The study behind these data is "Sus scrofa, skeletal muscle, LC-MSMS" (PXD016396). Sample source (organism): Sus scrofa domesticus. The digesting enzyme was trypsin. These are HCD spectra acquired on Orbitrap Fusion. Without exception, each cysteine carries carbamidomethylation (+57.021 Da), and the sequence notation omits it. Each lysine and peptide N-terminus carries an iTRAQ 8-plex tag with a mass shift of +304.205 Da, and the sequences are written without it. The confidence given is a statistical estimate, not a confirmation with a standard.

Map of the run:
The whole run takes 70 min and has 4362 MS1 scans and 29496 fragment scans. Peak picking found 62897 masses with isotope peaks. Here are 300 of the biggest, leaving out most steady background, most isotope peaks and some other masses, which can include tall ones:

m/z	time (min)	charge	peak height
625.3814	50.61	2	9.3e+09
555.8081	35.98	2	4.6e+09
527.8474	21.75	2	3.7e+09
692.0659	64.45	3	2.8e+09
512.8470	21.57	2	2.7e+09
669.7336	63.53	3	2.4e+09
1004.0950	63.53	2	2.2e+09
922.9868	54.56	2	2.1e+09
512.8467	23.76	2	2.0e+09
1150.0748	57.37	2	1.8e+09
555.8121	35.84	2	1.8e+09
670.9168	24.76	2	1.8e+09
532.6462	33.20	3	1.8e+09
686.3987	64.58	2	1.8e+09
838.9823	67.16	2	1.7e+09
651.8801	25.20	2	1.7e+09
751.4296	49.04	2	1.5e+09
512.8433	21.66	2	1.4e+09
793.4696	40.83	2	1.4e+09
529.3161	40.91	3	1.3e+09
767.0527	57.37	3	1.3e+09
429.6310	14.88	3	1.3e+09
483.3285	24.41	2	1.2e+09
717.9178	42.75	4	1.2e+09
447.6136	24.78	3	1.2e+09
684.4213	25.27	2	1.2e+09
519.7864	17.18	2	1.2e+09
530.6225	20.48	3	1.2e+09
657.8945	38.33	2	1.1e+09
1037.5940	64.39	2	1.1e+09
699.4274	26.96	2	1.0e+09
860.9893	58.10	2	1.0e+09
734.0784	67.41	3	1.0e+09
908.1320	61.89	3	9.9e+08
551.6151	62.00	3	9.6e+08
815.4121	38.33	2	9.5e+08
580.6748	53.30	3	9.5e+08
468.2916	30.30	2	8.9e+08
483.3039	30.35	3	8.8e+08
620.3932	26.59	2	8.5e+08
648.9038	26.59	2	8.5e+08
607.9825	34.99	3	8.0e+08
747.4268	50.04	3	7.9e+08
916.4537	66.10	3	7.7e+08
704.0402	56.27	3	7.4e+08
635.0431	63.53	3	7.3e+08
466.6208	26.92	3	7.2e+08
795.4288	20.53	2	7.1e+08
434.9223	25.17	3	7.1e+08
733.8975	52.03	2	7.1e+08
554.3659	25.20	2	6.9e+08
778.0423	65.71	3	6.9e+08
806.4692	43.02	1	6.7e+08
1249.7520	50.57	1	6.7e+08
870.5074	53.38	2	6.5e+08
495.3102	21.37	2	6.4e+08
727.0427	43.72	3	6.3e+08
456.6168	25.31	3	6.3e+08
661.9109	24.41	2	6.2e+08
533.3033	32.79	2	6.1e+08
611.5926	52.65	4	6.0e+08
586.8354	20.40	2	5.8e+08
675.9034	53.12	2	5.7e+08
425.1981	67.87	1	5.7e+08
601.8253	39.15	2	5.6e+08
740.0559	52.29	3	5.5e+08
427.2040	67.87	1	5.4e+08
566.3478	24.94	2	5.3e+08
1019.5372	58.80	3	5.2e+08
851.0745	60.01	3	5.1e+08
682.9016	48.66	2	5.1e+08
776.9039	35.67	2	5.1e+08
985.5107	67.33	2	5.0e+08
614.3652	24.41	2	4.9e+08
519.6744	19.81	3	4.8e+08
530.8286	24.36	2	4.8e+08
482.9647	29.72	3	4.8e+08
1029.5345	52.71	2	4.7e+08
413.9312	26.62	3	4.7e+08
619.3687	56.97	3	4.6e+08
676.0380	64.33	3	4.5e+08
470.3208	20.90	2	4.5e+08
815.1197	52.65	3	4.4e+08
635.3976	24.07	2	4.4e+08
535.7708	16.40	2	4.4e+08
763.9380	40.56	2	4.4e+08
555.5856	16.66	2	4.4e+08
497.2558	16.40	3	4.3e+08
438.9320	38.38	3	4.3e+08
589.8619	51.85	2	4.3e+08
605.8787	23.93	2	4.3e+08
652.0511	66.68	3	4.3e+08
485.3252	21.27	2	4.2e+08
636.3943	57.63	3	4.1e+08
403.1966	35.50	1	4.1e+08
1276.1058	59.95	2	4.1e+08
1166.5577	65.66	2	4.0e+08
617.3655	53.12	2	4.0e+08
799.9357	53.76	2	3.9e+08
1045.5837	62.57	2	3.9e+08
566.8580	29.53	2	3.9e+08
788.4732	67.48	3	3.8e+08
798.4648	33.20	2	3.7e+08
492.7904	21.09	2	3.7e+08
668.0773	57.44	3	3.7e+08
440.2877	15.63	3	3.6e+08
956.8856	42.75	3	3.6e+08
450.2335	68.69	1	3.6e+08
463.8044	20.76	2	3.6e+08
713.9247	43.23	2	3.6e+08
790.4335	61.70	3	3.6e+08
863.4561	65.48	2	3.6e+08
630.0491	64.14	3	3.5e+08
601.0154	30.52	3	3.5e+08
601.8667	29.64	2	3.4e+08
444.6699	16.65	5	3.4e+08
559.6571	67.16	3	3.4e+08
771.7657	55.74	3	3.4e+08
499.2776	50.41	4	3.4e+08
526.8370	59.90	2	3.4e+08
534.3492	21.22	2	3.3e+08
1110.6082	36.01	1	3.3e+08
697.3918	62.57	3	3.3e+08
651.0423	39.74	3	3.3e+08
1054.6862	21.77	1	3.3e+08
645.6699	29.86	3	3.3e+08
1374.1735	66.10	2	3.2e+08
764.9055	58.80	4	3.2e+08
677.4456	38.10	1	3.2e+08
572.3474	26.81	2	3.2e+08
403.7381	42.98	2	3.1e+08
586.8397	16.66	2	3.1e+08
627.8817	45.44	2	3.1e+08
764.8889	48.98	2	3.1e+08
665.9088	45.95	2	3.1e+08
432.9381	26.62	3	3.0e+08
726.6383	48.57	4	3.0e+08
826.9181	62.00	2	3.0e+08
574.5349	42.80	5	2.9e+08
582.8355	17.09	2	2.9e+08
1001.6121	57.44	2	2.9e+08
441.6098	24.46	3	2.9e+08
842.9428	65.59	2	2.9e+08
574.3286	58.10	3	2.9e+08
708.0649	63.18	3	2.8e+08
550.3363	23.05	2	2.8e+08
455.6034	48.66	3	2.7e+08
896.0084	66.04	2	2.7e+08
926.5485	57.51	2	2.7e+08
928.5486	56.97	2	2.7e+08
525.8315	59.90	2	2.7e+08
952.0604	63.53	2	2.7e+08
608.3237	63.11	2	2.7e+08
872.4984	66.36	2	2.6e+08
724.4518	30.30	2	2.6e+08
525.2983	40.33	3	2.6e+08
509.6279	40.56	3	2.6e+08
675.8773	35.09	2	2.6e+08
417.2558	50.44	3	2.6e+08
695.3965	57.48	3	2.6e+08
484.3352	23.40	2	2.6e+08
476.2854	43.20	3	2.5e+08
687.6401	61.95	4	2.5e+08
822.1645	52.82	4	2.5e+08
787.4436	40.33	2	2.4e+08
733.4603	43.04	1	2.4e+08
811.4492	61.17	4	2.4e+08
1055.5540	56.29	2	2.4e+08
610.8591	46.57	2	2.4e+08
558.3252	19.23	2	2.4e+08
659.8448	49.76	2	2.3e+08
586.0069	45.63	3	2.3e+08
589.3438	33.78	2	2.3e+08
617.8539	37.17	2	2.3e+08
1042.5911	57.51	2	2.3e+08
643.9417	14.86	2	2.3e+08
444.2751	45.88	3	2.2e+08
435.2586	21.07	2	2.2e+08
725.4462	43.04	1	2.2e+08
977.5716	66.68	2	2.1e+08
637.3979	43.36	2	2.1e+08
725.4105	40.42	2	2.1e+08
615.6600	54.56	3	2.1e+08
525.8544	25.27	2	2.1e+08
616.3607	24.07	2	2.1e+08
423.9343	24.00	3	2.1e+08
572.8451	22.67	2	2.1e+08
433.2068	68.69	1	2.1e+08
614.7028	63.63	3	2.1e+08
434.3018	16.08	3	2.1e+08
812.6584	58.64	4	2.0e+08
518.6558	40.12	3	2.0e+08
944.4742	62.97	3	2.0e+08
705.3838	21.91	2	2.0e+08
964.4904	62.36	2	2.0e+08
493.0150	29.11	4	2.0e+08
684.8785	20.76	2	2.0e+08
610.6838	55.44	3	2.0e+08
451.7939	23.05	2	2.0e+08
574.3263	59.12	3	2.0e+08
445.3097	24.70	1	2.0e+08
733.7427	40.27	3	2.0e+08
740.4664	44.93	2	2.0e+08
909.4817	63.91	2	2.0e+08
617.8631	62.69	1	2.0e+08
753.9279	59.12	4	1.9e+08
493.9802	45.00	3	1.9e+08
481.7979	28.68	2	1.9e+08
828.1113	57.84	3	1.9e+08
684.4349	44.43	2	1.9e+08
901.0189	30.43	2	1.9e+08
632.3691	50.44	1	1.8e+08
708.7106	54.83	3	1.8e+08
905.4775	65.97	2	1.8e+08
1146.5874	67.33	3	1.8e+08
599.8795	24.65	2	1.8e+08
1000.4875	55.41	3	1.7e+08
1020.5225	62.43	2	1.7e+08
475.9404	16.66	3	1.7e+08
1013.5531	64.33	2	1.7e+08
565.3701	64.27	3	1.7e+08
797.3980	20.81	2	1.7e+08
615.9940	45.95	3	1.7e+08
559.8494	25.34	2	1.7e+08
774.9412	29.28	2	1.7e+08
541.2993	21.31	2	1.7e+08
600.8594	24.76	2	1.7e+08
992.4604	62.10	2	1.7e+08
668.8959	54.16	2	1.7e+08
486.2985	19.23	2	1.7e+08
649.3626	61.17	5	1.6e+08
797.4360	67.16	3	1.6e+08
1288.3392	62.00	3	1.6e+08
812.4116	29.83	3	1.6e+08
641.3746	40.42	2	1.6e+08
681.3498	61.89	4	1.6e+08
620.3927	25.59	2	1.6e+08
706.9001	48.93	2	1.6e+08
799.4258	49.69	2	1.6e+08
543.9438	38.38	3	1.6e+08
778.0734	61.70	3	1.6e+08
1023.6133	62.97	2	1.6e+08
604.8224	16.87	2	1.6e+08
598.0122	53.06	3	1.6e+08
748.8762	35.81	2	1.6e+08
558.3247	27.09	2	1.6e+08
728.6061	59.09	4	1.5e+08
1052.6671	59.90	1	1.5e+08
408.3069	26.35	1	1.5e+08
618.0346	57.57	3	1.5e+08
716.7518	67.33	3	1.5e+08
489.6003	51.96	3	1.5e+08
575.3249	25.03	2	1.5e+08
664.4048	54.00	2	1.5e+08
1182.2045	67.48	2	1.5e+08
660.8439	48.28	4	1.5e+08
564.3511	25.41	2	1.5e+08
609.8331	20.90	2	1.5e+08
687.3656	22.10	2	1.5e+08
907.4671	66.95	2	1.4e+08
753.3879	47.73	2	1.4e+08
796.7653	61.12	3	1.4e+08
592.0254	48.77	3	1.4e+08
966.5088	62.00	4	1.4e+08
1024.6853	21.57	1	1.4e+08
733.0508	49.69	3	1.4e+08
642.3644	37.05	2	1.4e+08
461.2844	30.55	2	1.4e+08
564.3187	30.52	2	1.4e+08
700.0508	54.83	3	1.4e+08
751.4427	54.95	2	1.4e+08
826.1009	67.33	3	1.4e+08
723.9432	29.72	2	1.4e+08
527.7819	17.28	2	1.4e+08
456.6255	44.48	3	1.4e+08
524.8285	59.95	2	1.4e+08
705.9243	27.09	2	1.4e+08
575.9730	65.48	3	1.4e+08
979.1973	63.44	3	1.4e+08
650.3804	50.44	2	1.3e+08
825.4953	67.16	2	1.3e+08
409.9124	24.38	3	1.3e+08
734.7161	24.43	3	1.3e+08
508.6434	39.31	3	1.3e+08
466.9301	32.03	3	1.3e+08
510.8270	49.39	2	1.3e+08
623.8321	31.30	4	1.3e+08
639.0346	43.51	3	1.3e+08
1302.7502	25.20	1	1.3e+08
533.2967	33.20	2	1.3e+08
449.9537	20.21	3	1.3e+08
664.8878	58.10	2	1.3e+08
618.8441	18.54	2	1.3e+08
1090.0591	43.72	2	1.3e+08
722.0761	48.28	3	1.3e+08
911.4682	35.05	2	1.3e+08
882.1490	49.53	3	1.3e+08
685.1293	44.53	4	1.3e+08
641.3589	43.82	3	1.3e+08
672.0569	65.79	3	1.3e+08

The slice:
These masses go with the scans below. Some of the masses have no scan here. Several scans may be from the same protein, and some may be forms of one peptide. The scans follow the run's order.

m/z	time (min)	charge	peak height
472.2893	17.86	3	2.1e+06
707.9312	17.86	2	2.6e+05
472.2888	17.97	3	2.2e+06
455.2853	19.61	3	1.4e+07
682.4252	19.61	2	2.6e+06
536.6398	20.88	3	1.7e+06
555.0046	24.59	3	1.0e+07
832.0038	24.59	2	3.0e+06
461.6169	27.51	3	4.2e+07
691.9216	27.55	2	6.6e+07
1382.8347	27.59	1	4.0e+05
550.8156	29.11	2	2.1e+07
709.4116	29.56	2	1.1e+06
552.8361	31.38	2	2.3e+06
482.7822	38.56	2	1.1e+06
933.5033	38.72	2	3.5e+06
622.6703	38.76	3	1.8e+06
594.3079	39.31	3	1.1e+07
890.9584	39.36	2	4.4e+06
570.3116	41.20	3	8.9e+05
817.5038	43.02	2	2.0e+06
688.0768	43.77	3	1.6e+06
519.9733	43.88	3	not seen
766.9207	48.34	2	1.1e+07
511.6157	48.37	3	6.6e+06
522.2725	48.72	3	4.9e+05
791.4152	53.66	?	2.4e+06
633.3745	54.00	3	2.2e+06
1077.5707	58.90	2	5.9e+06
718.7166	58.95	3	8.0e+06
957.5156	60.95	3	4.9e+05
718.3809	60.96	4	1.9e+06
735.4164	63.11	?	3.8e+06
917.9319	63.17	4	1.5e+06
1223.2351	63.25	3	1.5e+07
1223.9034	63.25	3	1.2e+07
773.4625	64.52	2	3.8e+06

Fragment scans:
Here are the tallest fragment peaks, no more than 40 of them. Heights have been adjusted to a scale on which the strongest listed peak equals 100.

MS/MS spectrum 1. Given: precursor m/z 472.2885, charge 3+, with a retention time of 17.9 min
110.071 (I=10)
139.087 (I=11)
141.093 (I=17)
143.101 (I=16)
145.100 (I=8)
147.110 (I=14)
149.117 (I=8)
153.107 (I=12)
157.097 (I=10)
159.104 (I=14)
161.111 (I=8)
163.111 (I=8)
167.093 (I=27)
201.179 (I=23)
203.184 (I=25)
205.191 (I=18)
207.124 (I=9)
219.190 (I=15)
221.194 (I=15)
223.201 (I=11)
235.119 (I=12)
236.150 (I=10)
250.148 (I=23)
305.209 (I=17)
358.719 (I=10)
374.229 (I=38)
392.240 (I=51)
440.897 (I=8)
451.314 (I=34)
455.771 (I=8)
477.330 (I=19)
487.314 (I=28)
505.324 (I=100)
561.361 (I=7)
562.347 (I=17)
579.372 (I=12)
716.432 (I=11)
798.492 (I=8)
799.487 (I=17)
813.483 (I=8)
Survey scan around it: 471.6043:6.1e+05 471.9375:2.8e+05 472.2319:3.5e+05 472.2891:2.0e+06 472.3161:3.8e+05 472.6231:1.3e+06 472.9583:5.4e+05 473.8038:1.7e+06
Peptide candidates:
#1 SLPPHQK | 0.99
Source protein: Acetyltransferase component of pyruvate dehydrogenase complex (A0A8D2A4H4)
Peak identities: {"imm. H": 110.071, "PH-CO internal": 207.124, "PH internal": 235.119, "tag ion": 305.209, "y3++": 358.719, "b1": 392.240, "y1": 451.314, "y5++": 455.771, "a2": 477.330, "b2-H2O": 487.314, "b2": 505.324, "y2-H2O": 561.361, "y2-NH3": 562.347, "y2": 579.372, "y3": 716.432, "y4": 813.483}

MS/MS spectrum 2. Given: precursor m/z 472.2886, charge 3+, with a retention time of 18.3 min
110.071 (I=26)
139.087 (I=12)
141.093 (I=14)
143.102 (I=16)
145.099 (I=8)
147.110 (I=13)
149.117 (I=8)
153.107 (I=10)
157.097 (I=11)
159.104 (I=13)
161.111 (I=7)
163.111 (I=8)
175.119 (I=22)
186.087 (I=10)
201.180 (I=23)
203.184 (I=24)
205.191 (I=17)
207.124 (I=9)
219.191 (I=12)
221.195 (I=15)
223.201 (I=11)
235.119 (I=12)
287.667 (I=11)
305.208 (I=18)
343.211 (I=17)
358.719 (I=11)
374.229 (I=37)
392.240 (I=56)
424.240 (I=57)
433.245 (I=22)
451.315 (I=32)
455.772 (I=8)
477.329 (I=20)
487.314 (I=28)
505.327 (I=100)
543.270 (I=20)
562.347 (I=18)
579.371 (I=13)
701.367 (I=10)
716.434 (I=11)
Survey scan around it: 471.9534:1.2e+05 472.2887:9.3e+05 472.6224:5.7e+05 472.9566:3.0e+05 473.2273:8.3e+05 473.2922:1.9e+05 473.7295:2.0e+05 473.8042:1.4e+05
The same precursor as scan 1 and at about the same time. The peaks in common include scan 1's b1, b2, y1, y2, y3, y3++ and y5++.
Peptide candidates:
#1 SLPPHQK | 0.98
Source protein: Acetyltransferase component of pyruvate dehydrogenase complex (A0A8D2A4H4)
Peak identities: {"imm. H": 110.071, "PH-CO internal": 207.124, "PH internal": 235.119, "tag ion": 305.208, "y3++": 358.719, "b1": 392.240, "y1": 451.315, "y5++": 455.772, "a2": 477.329, "b2-H2O": 487.314, "b2": 505.327, "y2-NH3": 562.347, "y2": 579.371, "y3": 716.434}

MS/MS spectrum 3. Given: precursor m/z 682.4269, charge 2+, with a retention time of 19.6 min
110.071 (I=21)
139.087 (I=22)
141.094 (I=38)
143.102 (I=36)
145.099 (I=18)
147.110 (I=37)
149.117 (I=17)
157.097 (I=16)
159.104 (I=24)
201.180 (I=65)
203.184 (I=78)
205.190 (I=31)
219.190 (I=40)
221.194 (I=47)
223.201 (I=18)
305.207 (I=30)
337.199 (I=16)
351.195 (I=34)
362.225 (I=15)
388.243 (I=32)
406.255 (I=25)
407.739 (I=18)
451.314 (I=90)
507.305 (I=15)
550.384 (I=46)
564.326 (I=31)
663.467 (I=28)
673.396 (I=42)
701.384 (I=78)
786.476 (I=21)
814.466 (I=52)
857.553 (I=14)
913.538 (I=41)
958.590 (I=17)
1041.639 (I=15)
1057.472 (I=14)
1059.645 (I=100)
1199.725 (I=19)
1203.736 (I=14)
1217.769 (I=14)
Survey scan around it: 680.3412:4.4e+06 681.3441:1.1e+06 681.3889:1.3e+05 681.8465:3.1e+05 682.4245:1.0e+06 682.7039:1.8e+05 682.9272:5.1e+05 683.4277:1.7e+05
Peptide candidates:
#1 TTGHLVK | 0.99
Source protein: Myosin light chain kinase 2, skeletal/cardiac muscle (MYLK2, A0A5G2QNQ1)
Peak identities: {"imm. H": 110.071, "b4++": 351.195, "b1": 406.255, "b5++": 407.739, "y1": 451.314, "b2": 507.305, "y2": 550.384, "b3": 564.326, "y3": 663.467, "b4": 701.384, "a5": 786.476, "b5": 814.466, "y5": 857.553, "b6": 913.538, "y6": 958.590}

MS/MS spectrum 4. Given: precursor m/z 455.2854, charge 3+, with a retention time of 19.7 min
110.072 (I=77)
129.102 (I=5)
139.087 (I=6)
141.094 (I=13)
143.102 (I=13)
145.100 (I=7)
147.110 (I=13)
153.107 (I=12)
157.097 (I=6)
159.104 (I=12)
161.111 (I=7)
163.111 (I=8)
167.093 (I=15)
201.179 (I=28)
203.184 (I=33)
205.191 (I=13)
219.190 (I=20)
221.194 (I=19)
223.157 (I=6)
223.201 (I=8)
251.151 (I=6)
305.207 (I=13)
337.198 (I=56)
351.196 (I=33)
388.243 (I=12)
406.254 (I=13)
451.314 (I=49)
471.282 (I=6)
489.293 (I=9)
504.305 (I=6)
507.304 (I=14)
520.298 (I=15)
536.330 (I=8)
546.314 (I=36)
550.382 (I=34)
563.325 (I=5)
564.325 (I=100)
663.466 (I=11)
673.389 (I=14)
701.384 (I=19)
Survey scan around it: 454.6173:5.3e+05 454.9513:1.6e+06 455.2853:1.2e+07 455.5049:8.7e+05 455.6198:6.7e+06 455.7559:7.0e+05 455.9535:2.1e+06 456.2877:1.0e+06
The same neutral mass as scan 3, at another charge and at about the same time. Shared peaks include scan 3's b1, b2, b3, b4, b4++, y1, y2 and y3.
Peptide candidates:
#1 TTGHLVK | 0.99
Source protein: Myosin light chain kinase 2, skeletal/cardiac muscle (MYLK2, A0A5G2QNQ1)
Peak identities: {"imm. H": 110.072, "tag ion": 305.207, "b4++": 351.196, "b1": 406.254, "y1": 451.314, "y6-NH3++": 471.282, "b2-H2O": 489.293, "b2": 507.304, "a3": 536.330, "b3-H2O": 546.314, "y2": 550.382, "b3": 564.325, "y3": 663.466, "a4": 673.389, "b4": 701.384}

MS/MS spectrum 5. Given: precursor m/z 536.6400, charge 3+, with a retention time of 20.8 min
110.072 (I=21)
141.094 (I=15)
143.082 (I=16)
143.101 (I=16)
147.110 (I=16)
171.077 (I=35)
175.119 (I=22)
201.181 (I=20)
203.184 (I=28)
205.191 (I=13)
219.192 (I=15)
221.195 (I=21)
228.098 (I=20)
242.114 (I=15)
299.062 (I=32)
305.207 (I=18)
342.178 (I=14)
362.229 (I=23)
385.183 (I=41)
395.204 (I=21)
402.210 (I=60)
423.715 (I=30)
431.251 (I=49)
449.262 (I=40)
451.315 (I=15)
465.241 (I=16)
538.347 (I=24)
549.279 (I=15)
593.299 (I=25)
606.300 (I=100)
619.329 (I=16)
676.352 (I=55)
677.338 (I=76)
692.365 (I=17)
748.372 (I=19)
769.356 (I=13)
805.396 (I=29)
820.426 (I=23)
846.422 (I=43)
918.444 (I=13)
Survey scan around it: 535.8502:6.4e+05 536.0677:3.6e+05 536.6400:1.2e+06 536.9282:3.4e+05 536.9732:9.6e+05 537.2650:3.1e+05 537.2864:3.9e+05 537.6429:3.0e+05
Peptide candidates:
#1 CQVQHLSK | 0.90
Source protein: IgM (A0A480QMR6)
Peak identities: {"imm. H": 110.072, "y1": 451.315, "b1": 465.241, "y2": 538.347, "b2": 593.299, "b3": 692.365, "b4": 820.426}

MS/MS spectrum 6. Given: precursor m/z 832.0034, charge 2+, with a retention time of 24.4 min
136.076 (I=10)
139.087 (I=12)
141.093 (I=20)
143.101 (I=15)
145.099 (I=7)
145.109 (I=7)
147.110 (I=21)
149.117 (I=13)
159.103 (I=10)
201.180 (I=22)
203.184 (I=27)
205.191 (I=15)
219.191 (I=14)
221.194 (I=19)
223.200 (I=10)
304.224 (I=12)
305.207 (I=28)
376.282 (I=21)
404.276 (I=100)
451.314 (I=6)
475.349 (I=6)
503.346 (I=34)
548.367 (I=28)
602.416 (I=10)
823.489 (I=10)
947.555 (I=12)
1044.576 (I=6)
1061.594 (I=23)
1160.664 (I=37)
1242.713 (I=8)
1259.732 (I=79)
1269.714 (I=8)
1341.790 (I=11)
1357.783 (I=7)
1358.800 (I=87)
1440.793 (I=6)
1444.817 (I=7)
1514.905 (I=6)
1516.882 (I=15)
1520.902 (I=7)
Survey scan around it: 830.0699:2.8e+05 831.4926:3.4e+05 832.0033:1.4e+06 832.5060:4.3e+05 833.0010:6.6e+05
Peptide candidates:
#1 VVVNDAGRPK | 0.99
Source protein: Heat shock protein family A (Hsp70) member 8 (HSPA8, A0A286ZWK2)
Peak identities: {"a1": 376.282, "b1": 404.276, "y1": 451.314, "a2": 475.349, "b2": 503.346, "y2": 548.367, "b3": 602.416, "precursor-NH3++": 823.489, "y6": 947.555, "y7-NH3": 1044.576, "y7": 1061.594, "y8": 1160.664, "y9-NH3": 1242.713, "y9": 1259.732}

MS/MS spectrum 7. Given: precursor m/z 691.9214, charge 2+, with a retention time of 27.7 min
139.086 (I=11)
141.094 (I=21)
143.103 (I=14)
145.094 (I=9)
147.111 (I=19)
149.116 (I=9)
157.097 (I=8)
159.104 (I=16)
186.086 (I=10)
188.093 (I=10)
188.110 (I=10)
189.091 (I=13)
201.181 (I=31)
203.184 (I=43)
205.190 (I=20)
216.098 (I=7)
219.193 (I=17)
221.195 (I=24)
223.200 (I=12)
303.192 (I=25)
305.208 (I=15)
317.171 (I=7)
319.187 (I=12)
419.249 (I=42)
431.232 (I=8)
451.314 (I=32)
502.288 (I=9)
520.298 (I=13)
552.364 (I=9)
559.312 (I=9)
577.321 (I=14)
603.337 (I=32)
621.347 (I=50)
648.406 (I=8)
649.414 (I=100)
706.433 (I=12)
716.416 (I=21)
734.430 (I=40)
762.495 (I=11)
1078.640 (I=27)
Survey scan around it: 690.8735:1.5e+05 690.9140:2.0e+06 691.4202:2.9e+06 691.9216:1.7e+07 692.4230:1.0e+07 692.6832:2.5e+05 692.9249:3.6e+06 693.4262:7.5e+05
Peptide candidates:
#1 NTTIPTK | 0.99
Source protein: Heat shock protein family A (Hsp70) member 8 (HSPA8, A0A286ZWK2)
Peak identities: {"tag ion": 305.208, "b1": 419.249, "y1": 451.314, "b2-H2O": 502.288, "b2": 520.298, "y2": 552.364, "b3-H2O": 603.337, "b3": 621.347, "y3": 649.414, "a4": 706.433, "b4-H2O": 716.416, "b4": 734.430, "y4": 762.495}

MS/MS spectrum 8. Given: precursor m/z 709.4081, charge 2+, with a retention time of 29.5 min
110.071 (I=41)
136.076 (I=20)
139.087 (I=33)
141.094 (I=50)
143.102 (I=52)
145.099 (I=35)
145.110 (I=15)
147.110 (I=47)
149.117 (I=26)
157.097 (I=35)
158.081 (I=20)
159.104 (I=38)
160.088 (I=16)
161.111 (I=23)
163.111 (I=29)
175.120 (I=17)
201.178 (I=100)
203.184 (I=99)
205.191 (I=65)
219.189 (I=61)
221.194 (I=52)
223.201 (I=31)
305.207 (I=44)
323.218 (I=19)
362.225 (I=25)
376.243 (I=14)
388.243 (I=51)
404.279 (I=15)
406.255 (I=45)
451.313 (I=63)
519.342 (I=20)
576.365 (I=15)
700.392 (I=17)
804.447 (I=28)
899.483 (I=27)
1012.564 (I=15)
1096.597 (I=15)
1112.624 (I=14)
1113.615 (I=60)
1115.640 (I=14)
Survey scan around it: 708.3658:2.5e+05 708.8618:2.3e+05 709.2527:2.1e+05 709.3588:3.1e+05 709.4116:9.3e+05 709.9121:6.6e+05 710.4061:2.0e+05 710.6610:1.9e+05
Peptide candidates:
#1 TLGGGNYK | 0.99
Source protein: ATP-dependent RNA helicase (DDX1, A0A8W4FQC1)
Peak identities: {"imm. Y": 136.076, "b1": 406.255, "y1": 451.313, "b2": 519.342, "b3": 576.365, "b6": 804.447, "y6": 899.483, "y7": 1012.564}

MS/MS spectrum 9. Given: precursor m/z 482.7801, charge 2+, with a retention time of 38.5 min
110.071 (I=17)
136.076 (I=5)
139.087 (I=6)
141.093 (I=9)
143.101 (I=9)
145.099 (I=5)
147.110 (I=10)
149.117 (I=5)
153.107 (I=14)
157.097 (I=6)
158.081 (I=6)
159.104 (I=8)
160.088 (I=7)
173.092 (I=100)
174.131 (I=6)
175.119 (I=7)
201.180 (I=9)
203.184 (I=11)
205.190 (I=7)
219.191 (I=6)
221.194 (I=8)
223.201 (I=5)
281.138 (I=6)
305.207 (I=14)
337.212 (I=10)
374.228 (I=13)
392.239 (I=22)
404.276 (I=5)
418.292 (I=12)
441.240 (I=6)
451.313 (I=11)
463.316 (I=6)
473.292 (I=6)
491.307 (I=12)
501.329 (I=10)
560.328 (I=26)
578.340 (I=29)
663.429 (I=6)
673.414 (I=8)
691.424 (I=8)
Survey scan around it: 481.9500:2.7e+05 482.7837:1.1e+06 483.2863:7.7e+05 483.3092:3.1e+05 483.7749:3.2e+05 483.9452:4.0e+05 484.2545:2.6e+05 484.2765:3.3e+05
Peptide candidates:
#1 SVSLTPG | 0.98
Source protein: Ig-like domain-containing protein (A0A286ZJL9)
Peak identities: {"y2": 173.092, "tag ion": 305.207, "b1": 392.239, "a2": 463.316, "b2-H2O": 473.292, "b2": 491.307, "b3-H2O": 560.328, "b3": 578.340, "a4": 663.429, "b4-H2O": 673.414, "b4": 691.424}

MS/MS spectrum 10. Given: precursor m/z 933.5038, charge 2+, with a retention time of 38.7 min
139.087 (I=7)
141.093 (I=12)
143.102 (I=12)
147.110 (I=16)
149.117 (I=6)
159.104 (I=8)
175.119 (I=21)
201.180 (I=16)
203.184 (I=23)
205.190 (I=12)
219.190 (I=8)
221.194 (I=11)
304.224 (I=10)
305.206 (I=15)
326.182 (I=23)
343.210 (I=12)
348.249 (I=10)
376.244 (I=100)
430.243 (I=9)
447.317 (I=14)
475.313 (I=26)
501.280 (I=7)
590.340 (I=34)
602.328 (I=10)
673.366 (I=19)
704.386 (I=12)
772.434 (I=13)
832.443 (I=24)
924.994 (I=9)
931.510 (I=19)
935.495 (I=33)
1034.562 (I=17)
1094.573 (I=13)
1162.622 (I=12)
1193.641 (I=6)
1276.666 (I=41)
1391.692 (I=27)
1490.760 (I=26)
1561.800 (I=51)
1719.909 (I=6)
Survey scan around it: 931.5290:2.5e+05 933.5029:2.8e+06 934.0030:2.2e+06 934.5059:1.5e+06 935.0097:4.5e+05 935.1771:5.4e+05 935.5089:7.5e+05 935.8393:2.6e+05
Peptide candidates:
#1 AVDNQVYVATASPAR | 0.99
Source protein: Omega-amidase NIT2 (NIT2, A0A4X1UTE7)
Peak identities: {"y1": 175.119, "y3-NH3": 326.182, "y3": 343.210, "a1": 348.249, "b1": 376.244, "y4": 430.243, "a2": 447.317, "b2": 475.313, "y5": 501.280, "b3": 590.340, "y6": 602.328, "y7": 673.366, "b4": 704.386, "y8": 772.434, "b5": 832.443, "precursor-NH3++": 924.994, "b6": 931.510, "y9": 935.495, "y10": 1034.562, "b7": 1094.573, "y11": 1162.622, "b8": 1193.641, "y12": 1276.666, "y13": 1391.692, "y14": 1490.760}

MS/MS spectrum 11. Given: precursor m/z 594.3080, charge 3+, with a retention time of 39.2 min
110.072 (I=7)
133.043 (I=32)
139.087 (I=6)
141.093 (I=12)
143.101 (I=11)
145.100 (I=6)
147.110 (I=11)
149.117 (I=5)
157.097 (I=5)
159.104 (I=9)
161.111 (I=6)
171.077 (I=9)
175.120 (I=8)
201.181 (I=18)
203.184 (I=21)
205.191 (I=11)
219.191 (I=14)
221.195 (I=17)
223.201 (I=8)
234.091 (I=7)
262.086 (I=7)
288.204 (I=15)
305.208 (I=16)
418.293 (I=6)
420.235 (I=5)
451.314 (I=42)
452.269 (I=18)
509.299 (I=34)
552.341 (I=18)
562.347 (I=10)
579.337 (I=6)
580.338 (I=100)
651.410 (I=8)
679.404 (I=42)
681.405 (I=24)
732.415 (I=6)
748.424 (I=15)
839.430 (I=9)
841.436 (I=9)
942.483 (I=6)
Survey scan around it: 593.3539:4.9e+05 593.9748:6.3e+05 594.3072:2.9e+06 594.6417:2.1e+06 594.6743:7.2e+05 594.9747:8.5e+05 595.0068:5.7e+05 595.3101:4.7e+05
Peptide candidates:
#1 FGAVCTCTEK | 0.99
Source protein: Myosin light chain kinase 2, skeletal/cardiac muscle (MYLK2, A0A5G2QNQ1)
Peak identities: {"imm. C(cam)": 133.043, "CT-CO internal": 234.091, "CT internal": 262.086, "y1": 451.314, "b2": 509.299, "a3": 552.341, "y2-H2O": 562.347, "b3": 580.338, "a4": 651.410, "b4": 679.404, "y3": 681.405, "b5": 839.430, "y4": 841.436, "y5": 942.483}

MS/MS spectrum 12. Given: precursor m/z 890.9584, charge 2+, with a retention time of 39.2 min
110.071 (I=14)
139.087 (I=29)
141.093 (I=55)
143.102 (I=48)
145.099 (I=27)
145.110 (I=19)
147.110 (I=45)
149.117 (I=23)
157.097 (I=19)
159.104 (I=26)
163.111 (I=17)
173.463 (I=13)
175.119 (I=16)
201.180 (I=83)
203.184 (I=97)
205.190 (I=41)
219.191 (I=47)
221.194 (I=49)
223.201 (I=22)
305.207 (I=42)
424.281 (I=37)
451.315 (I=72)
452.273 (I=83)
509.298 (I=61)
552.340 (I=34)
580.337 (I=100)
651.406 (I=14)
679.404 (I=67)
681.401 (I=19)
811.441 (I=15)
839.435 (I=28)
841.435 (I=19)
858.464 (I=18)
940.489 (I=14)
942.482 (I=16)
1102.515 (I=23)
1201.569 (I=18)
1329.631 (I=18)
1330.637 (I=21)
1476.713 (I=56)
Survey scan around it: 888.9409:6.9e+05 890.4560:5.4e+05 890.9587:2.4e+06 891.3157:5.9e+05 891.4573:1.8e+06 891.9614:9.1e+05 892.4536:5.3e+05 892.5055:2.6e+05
Same neutral mass as scan 11, at another charge and at about the same time. The peaks in common include that scan's b2, b3, b4, b5, y1, y3, y4 and y5.
Peptide candidates:
#1 FGAVCTCTEK | 0.99
Source protein: Myosin light chain kinase 2, skeletal/cardiac muscle (MYLK2, A0A5G2QNQ1)
Peak identities: {"a1": 424.281, "y1": 451.315, "b1": 452.273, "b2": 509.298, "a3": 552.340, "b3": 580.337, "a4": 651.406, "b4": 679.404, "y3": 681.401, "a5": 811.441, "b5": 839.435, "y4": 841.435, "b6": 940.489, "y5": 942.482, "y6": 1102.515, "b8": 1201.569, "y9": 1329.631, "y9 isotope": 1330.637}

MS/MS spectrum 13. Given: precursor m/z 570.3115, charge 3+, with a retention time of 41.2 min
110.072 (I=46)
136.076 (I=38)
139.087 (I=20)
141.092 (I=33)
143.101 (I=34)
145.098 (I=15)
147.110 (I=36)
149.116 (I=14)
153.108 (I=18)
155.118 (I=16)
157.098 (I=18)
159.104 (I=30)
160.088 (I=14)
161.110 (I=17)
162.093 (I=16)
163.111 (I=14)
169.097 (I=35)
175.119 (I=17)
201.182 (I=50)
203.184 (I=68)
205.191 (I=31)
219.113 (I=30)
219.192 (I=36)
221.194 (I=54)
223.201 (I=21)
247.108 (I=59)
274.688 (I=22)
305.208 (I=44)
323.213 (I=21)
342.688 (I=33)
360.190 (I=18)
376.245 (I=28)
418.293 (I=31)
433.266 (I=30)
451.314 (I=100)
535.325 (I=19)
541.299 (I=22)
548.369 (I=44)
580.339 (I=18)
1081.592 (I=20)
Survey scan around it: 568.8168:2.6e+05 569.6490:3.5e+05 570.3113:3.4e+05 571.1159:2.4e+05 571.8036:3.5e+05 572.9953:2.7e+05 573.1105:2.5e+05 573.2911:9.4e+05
Peptide candidates: not identified

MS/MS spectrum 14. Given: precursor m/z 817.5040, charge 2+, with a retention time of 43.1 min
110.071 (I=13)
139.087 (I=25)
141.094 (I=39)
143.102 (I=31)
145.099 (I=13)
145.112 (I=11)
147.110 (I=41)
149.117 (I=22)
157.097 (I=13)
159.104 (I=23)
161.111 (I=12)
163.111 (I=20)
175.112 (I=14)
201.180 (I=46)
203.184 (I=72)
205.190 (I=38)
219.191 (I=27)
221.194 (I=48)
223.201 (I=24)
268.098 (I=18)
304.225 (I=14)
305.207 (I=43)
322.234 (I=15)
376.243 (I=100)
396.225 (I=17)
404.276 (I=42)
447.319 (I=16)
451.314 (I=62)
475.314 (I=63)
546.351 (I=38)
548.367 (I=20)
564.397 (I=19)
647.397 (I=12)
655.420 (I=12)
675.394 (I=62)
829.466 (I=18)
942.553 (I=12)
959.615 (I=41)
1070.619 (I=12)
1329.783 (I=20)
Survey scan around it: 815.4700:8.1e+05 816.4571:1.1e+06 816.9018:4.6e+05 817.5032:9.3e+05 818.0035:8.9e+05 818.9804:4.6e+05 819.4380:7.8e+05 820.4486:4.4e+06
Peptide candidates:
#1 AVAEPGIQLK | 0.99
Source protein: Thrombospondin-4 (THBS4, A0A8D1EN72)
Peak identities: {"b1": 376.243, "a2": 447.319, "y1": 451.314, "b2": 475.314, "b3": 546.351, "y2": 564.397, "a4": 647.397, "b4": 675.394, "b6": 829.466, "b7": 942.553, "y6": 959.615, "b8": 1070.619}

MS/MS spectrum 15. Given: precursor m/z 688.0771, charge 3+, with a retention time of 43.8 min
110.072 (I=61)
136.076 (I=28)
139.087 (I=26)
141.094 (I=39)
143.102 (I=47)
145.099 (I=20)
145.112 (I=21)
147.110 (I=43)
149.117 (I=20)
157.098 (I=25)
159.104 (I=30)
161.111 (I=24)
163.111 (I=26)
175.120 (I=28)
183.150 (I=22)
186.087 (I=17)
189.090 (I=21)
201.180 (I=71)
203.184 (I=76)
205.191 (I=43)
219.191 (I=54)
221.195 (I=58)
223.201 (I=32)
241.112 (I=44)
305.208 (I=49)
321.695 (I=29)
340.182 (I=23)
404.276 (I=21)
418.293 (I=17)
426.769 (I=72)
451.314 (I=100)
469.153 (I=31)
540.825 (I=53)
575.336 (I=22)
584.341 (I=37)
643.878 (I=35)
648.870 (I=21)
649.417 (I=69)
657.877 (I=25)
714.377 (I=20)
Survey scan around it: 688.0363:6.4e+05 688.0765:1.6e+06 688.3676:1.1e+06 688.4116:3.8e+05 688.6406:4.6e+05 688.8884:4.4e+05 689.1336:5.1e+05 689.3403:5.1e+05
Peptide candidates:
#1 KDIDSFVPTK | 0.99
Source protein: Acetyltransferase component of pyruvate dehydrogenase complex (A0A8D2A4H4)
Peak identities: {"b2++": 426.769, "y1": 451.314, "b4++": 540.825, "b5-H2O++": 575.336, "b5++": 584.341, "b6-H2O++": 648.870, "y3": 649.417, "b6++": 657.877}

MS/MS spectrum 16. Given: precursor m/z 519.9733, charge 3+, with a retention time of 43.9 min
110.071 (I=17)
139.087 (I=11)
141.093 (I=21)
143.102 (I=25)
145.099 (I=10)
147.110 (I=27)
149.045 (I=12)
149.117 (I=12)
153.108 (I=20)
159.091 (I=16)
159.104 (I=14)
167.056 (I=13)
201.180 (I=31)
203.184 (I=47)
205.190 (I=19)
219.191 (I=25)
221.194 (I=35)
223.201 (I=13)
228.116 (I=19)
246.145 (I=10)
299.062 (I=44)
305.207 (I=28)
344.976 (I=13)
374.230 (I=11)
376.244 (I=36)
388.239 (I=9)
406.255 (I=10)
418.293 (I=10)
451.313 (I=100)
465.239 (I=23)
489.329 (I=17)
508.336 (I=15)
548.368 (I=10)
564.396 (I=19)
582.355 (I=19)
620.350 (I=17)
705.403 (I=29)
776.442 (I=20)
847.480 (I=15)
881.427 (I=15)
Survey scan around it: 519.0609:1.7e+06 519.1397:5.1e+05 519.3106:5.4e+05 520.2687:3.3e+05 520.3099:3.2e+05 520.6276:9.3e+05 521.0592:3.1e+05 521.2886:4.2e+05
Peptide candidates:
#1 CVTSELLK | 0.80
Source protein: Eukaryotic translation initiation factor 3 subunit G (EIF3G, A0A8D0WAP2), if the peptide is right
Peak identities: {"y1": 451.313, "b1": 465.239, "y2": 564.396, "b5": 881.427}

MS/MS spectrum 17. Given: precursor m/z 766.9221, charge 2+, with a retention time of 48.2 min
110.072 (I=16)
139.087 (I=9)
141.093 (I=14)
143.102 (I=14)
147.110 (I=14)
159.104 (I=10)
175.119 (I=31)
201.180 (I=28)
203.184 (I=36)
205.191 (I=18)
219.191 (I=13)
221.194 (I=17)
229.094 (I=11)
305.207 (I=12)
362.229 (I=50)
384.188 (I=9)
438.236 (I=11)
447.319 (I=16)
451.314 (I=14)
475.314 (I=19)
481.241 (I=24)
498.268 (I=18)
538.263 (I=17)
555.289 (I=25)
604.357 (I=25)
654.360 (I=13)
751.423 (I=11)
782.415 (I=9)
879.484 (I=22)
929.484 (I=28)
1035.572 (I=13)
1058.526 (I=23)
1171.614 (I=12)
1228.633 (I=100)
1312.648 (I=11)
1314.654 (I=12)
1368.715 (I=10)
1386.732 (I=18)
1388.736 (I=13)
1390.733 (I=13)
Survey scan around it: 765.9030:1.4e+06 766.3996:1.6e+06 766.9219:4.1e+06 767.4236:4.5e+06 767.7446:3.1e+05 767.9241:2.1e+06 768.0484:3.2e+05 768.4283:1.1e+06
Peptide candidates:
#1 GIEFQVGPPER | 0.99
Source protein: Myosin light chain kinase 2, skeletal/cardiac muscle (MYLK2, A0A5G2QNQ1)
Peak identities: {"y1": 175.119, "b1": 362.229, "y3-NH3": 384.188, "a2": 447.319, "b2": 475.314, "y4-NH3": 481.241, "y4": 498.268, "y5-NH3": 538.263, "y5": 555.289, "b3": 604.357, "y6": 654.360, "b4": 751.423, "y7": 782.415, "b5": 879.484, "y8": 929.484, "b7": 1035.572, "y9": 1058.526, "y10": 1171.614}

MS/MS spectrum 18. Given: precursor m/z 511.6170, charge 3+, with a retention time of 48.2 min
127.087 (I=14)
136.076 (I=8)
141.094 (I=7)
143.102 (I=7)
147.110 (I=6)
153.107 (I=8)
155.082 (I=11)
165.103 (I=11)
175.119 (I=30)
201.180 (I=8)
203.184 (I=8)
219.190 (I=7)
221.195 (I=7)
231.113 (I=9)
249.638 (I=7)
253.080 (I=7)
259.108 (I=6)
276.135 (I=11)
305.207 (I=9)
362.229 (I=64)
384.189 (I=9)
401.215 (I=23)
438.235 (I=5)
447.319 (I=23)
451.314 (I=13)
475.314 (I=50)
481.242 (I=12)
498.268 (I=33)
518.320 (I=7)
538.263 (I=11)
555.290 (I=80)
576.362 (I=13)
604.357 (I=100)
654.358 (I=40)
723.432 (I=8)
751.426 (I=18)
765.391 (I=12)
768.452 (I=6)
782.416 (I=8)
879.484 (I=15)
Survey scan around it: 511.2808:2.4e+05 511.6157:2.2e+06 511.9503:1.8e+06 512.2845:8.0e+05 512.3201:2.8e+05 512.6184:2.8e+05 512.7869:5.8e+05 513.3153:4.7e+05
Same neutral mass as scan 17, at another charge and at about the same time. Shared peaks include that scan's b3, b4, b5, y1, y4, y5, y6 and y7.
Peptide candidates:
#1 GIEFQVGPPER | 0.99
Source protein: Myosin light chain kinase 2, skeletal/cardiac muscle (MYLK2, A0A5G2QNQ1)
Peak identities: {"GP-CO internal": 127.087, "GP internal": 155.082, "y1": 175.119, "y4++": 249.638, "FQ internal": 276.135, "y3-NH3": 384.189, "y3": 401.215, "a2": 447.319, "b2": 475.314, "y4-NH3": 481.242, "y4": 498.268, "y5-NH3": 538.263, "y5": 555.290, "a3": 576.362, "b3": 604.357, "y6": 654.358, "a4": 723.432, "b4": 751.426, "y7-NH3": 765.391, "y7": 782.416, "b5": 879.484}

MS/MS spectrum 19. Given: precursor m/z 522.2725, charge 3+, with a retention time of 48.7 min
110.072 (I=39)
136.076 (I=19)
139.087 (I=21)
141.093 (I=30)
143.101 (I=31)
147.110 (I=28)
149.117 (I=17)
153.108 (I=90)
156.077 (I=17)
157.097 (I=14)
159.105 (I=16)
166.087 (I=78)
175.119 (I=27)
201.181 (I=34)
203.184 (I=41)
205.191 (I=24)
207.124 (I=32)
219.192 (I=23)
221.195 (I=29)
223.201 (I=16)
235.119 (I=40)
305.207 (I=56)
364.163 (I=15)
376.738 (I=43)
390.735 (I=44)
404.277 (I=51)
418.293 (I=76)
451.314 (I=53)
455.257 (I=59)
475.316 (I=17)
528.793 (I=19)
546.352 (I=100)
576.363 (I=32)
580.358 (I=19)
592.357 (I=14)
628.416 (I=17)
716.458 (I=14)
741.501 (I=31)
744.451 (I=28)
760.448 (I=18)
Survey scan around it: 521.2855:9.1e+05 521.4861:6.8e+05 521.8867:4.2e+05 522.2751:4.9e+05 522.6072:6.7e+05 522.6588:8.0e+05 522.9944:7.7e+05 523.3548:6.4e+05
Peptide candidates:
#1 LQPHEFQGGTF | 0.99
Source protein: Acetyltransferase component of pyruvate dehydrogenase complex (A0A8D2A4H4)
Peak identities: {"imm. H": 110.072, "y1": 166.087, "PHE internal": 364.163, "b4++": 390.735, "b1": 418.293, "b5++": 455.257, "b6++": 528.793, "b2": 546.352}

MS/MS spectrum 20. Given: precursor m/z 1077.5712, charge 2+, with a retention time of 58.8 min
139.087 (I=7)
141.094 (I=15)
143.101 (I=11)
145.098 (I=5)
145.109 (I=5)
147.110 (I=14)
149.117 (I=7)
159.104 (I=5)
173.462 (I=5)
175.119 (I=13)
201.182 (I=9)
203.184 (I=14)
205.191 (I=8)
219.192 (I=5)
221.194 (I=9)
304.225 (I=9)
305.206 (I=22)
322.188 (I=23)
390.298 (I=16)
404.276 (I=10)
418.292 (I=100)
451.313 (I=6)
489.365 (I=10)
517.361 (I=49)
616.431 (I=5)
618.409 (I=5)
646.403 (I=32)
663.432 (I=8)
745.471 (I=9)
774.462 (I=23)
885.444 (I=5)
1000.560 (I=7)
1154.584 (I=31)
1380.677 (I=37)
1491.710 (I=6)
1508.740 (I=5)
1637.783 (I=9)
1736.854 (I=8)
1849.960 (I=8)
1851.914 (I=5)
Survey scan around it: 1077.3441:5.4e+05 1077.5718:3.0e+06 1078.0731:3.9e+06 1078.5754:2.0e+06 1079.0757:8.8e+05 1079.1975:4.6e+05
Peptide candidates:
#1 LVEQPEPATGYTLEFR | 0.99
Source protein: Fascin (FSCN1, A0A4X1TNB7)
Peak identities: {"y1": 175.119, "y2": 322.188, "a1": 390.298, "b1": 418.292, "a2": 489.365, "b2": 517.361, "a3": 618.409, "b3": 646.403, "b4": 774.462, "y7": 885.444, "b6": 1000.560, "y10": 1154.584, "y12": 1380.677, "y13-NH3": 1491.710, "y13": 1508.740, "y14": 1637.783, "y15": 1736.854}

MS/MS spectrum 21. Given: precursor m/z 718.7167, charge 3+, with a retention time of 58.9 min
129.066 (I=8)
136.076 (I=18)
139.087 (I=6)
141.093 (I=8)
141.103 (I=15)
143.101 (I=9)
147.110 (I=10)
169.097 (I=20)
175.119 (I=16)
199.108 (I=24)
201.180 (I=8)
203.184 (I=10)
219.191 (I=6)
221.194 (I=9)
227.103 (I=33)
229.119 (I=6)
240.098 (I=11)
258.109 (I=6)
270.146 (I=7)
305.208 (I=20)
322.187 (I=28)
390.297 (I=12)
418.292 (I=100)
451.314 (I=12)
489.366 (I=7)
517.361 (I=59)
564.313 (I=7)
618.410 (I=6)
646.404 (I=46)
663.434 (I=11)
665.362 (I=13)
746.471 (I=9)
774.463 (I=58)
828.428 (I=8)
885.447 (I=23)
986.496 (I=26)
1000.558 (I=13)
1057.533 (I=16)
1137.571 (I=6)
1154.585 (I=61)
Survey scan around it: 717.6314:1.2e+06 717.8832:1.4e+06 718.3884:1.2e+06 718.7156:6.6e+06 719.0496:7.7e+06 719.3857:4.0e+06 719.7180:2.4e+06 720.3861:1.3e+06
Same neutral mass as scan 20, at another charge and at about the same time. Recurring here: that scan's b2, b3, b4, b6, y1, y2, y7 and y10.
Peptide candidates:
#1 LVEQPEPATGYTLEFR | 0.99
Source protein: Fascin (FSCN1, A0A4X1TNB7)
Peak identities: {"imm. Y": 136.076, "PA-CO internal": 141.103, "PA internal": 169.097, "y1": 175.119, "PE-CO internal": 199.108, "PE internal": 227.103, "VE internal": 229.119, "EQ-H2O internal": 240.098, "EQ internal": 258.109, "PAT internal": 270.146, "y2": 322.187, "a1": 390.297, "b1": 418.292, "a2": 489.366, "b2": 517.361, "y4": 564.313, "a3": 618.410, "b3": 646.404, "y5": 665.362, "a4": 746.471, "b4": 774.463, "y6": 828.428, "y7": 885.447, "y8": 986.496, "b6": 1000.558, "y9": 1057.533, "y10-NH3": 1137.571, "y10": 1154.585}

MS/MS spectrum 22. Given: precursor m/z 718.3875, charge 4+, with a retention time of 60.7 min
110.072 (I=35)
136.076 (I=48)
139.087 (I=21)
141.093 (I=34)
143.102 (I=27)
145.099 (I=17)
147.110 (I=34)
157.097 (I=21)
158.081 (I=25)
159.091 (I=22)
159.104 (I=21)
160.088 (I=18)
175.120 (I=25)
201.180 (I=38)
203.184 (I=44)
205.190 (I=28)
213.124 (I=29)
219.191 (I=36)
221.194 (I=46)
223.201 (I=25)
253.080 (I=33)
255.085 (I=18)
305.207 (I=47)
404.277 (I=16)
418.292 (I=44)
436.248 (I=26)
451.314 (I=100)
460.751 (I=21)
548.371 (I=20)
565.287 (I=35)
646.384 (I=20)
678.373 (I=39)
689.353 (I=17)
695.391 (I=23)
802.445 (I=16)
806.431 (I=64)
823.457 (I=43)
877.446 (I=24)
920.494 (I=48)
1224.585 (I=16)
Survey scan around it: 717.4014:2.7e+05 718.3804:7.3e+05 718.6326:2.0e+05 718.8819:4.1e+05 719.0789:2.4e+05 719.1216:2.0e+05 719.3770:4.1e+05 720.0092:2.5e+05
Peptide candidates:
#1 INNACFEAVVVTNTIPQEDK | 0.90
Source protein: Ribose-phosphate pyrophosphokinase 1 (PRPS1, A0A8D0LH98)
Peak identities: {"b1": 418.292, "y1": 451.314, "y5++": 460.751, "b3": 646.384, "y3-NH3": 678.373, "y3": 695.391, "y4-NH3": 806.431, "y4": 823.457, "b5": 877.446, "y5": 920.494, "b8": 1224.585}

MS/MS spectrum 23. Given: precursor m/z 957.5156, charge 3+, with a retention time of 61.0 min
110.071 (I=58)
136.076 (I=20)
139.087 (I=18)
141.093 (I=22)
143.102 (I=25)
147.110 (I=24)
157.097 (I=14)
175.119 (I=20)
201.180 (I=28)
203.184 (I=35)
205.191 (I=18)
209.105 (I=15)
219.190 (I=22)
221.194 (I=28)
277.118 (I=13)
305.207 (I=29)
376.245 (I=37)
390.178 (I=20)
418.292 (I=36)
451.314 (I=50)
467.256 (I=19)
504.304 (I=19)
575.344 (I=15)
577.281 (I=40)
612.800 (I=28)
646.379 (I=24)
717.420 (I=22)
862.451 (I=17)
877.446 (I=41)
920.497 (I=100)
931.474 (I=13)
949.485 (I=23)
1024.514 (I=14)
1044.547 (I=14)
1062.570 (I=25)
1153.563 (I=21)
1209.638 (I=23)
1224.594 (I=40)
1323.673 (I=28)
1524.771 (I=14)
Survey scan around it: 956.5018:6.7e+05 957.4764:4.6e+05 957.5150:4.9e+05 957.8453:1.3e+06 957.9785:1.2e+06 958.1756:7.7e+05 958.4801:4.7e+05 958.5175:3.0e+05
Same neutral mass as scan 22, in a different charge state and at about the same time. Recurring here: scan 22's b1, b3, b5, b8, y1 and y5.
Peptide candidates:
#1 INNACFEAVVVTNTIPQEDK | 0.90
Source protein: Ribose-phosphate pyrophosphokinase 1 (PRPS1, A0A8D0LH98)
Peak identities: {"b1": 418.292, "y1": 451.314, "b3": 646.379, "b4": 717.420, "b5": 877.446, "y5": 920.497, "b6": 1024.514, "b7": 1153.563, "b8": 1224.594, "b9": 1323.673}

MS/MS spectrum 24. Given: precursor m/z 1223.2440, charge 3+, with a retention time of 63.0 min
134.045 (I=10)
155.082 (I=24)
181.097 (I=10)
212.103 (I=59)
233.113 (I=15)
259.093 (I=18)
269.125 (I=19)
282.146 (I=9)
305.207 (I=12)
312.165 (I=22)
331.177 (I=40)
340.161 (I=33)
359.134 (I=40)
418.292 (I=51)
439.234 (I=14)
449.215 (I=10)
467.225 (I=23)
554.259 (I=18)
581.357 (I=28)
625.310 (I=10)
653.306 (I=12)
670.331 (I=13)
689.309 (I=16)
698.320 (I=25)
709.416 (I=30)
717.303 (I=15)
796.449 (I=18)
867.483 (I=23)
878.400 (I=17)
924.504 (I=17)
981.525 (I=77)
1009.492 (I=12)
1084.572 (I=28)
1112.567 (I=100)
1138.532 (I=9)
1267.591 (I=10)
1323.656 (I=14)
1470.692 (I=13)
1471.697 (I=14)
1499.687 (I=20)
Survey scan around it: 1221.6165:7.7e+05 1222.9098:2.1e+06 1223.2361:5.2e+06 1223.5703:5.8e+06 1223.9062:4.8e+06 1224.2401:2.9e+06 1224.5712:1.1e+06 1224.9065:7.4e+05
Peptide candidates:
#1 LYQSAGGMP(+15.99)GGMPGGFPGGGAPPSGGASSGPTIEEVD picked at isotope +1 | 0.60
#2 LYQSAGGMPGGM(+15.99)PGGFPGGGAPPSGGASSGPTIEEVD picked at isotope +1 | 0.25
Positional isomers that this scan does not fully resolve.
Source protein: Heat shock protein family A (Hsp70) member 8 (HSPA8, A0A286ZWK2), if the peptide is right
Peak identities, assuming the first: {"y1": 134.045, "PG internal": 155.082, "PGG internal": 212.103, "y2": 233.113, "EE internal": 259.093, "PGGG internal": 269.125, "PPS internal": 282.146, "PGGGA internal": 340.161, "GGMP(+15.99) internal": 359.134, "b1": 418.292, "PPSGGA internal": 467.225, "b2": 581.357, "b3": 709.416, "b4": 796.449, "b5": 867.483, "b6": 924.504, "b7": 981.525, "a8": 1084.572, "b8": 1112.567, "b12": 1470.692, "b12 isotope": 1471.697, "y16": 1499.687}

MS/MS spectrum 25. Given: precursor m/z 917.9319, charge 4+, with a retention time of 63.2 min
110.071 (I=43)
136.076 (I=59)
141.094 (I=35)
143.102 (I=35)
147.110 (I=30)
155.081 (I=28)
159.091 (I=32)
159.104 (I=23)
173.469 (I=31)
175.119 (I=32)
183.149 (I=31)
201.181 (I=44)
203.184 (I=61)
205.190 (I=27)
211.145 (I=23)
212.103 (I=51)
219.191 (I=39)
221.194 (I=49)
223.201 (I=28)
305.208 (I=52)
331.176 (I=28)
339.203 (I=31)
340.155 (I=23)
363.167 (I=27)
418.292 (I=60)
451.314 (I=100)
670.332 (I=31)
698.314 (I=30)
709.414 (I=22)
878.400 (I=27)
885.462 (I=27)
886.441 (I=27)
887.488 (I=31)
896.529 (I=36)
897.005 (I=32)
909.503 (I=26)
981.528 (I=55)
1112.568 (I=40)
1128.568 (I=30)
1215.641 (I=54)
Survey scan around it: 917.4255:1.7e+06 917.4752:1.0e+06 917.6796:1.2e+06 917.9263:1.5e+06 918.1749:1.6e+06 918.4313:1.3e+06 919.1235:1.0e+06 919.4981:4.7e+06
Peptide candidates:
#1 LYQSAGGMP(+15.99)GGMPGGFPGGGAPPSGGASSGPTIEEVD picked at isotope +2 | 0.30
#2 LYQSAGGMPGGMP(+15.99)GGFPGGGAPPSGGASSGPTIEEVD picked at isotope +2 | 0.10
#3 LYQSAGGMPGGMPGGFP(+15.99)GGGAPPSGGASSGPTIEEVD picked at isotope +2 | 0.10
Positional isomers that this scan does not fully resolve.
Source protein: Heat shock protein family A (Hsp70) member 8 (HSPA8, A0A286ZWK2), if the peptide is right
Peak identities, assuming the first: {"imm. Y": 136.076, "b1": 418.292, "b3": 709.414, "b7": 981.528, "b8": 1112.568}

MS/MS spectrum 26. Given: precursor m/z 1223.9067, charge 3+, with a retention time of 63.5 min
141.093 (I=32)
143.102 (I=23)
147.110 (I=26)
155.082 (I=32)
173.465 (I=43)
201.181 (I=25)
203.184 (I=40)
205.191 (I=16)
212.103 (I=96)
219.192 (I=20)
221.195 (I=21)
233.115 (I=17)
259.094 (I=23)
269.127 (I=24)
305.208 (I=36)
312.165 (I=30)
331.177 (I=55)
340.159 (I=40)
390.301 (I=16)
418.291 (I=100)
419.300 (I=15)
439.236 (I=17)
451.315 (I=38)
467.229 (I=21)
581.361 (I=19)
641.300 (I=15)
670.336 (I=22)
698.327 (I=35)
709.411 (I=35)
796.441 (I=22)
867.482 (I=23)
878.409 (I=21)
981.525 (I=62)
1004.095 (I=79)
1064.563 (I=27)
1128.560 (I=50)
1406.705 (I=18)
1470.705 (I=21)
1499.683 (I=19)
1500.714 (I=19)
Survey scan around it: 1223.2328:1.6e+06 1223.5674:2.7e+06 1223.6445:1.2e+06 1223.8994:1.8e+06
Peptide candidates:
#1 LYQSAGGM(+15.99)PGGMPGGFPGGGAPPSGGASSGPTIEEVD picked at isotope +3 | 0.85
Source protein: Heat shock protein family A (Hsp70) member 8 (HSPA8, A0A286ZWK2)
Peak identities: {"PGG internal": 212.103, "y2": 233.115, "tag ion": 305.208, "PGGGA internal": 340.159, "a1": 390.301, "b1": 418.291, "b2": 581.361, "b3": 709.411, "b4": 796.441, "b5": 867.482, "b7": 981.525, "b8-CH4SO": 1064.563, "b8": 1128.560, "b12-CH4SO": 1406.705, "b12": 1470.705, "y16": 1499.683}

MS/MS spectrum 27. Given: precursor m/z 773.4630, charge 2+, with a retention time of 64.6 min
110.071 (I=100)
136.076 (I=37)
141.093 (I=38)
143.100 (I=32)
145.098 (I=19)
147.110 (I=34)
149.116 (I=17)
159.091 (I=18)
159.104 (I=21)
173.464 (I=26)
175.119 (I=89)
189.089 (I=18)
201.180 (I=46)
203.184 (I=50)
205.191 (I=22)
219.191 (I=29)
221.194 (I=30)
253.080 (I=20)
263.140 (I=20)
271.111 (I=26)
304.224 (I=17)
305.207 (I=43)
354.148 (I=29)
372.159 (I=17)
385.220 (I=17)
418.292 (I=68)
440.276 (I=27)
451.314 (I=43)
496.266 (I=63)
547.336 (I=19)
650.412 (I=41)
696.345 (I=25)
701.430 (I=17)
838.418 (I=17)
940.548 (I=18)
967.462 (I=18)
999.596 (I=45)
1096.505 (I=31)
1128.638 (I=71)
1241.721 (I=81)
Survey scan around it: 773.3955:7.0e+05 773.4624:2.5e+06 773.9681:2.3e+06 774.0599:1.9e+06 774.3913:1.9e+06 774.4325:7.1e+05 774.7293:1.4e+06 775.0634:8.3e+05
Peptide candidates:
#1 IEGLQSLVNLR | 0.90
Source protein: Protein phosphatase 1 regulatory subunit 7 (A0A4X1T0A4)
Peak identities: {"y1": 175.119, "y3-NH3": 385.220, "b1": 418.292, "b2": 547.336, "y6": 701.430, "y9": 999.596, "y10": 1128.638}

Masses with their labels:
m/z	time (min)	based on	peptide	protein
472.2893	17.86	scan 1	SLPPHQK	Acetyltransferase component of pyruvate dehydrogenase complex (A0A8D2A4H4)
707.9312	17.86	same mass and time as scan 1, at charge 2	SLPPHQK	Acetyltransferase component of pyruvate dehydrogenase complex (A0A8D2A4H4)
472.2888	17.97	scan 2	SLPPHQK	Acetyltransferase component of pyruvate dehydrogenase complex (A0A8D2A4H4)
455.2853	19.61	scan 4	TTGHLVK	MYLK2
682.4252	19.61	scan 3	TTGHLVK	MYLK2
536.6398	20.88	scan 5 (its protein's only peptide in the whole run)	CQVQHLSK	IgM (A0A480QMR6) (rests on one peptide)
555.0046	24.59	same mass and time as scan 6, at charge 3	VVVNDAGRPK	HSPA8
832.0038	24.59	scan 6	VVVNDAGRPK	HSPA8
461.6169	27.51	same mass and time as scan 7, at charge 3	NTTIPTK	HSPA8
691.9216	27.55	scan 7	NTTIPTK	HSPA8
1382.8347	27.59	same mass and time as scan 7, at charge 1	NTTIPTK	HSPA8
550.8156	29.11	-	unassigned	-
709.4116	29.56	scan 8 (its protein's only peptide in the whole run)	TLGGGNYK	DDX1 (rests on one peptide)
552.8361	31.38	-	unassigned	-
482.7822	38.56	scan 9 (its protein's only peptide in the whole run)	SVSLTPG	Ig-like domain-containing protein (A0A286ZJL9) (rests on one peptide)
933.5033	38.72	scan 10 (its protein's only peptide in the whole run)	AVDNQVYVATASPAR	NIT2 (rests on one peptide)
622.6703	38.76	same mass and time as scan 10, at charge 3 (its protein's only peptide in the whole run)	AVDNQVYVATASPAR	NIT2 (rests on one peptide)
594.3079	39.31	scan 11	FGAVCTCTEK	MYLK2
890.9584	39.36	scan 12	FGAVCTCTEK	MYLK2
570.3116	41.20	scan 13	unassigned	-
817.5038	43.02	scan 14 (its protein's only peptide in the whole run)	AVAEPGIQLK	THBS4 (rests on one peptide)
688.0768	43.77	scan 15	KDIDSFVPTK	Acetyltransferase component of pyruvate dehydrogenase complex (A0A8D2A4H4)
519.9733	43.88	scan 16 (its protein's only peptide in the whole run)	CVTSELLK (uncertain)	EIF3G, if the peptide is right (rests on one peptide)
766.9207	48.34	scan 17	GIEFQVGPPER	MYLK2
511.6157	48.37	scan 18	GIEFQVGPPER	MYLK2
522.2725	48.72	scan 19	LQPHEFQGGTF	Acetyltransferase component of pyruvate dehydrogenase complex (A0A8D2A4H4)
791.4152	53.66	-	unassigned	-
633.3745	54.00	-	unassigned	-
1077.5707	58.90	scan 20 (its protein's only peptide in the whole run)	LVEQPEPATGYTLEFR	FSCN1 (rests on one peptide)
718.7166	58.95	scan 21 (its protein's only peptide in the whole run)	LVEQPEPATGYTLEFR	FSCN1 (rests on one peptide)
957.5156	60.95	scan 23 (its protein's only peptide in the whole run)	INNACFEAVVVTNTIPQEDK	PRPS1 (rests on one peptide)
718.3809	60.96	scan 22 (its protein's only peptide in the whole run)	INNACFEAVVVTNTIPQEDK	PRPS1 (rests on one peptide)
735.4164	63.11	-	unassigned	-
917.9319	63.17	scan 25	LYQSAGGMP(+15.99)GGMPGGFPGGGAPPSGGASSGPTIEEVD picked at isotope +2 (only a guess)	HSPA8, if the peptide is right
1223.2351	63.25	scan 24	LYQSAGGMP(+15.99)GGMPGGFPGGGAPPSGGASSGPTIEEVD picked at isotope +1 (uncertain)	HSPA8, if the peptide is right
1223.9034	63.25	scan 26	LYQSAGGM(+15.99)PGGMPGGFPGGGAPPSGGASSGPTIEEVD picked at isotope +3	HSPA8
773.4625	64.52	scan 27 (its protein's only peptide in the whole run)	IEGLQSLVNLR	Protein phosphatase 1 regulatory subunit 7 (A0A4X1T0A4) (rests on one peptide)

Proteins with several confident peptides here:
- Scans 1, 2, 15 and 19: 3 peptides of Acetyltransferase component of pyruvate dehydrogenase complex (A0A8D2A4H4). These scans cover residues 87-93, 408-417 and 574-584 of its 668 residues.
- Scans 3, 4, 11, 12, 17 and 18: 3 peptides of Myosin light chain kinase 2, skeletal/cardiac muscle (MYLK2, A0A5G2QNQ1). These scans cover residues 247-257, 316-325 and 437-443 of its 652 residues.
- Scans 6, 7 and 26: 3 peptides of Heat shock protein family A (Hsp70) member 8 (HSPA8, A0A286ZWK2). These scans cover residues 127-136, 451-457 and 657-693 of its 693 residues. Scans 24 and 25 may belong here too.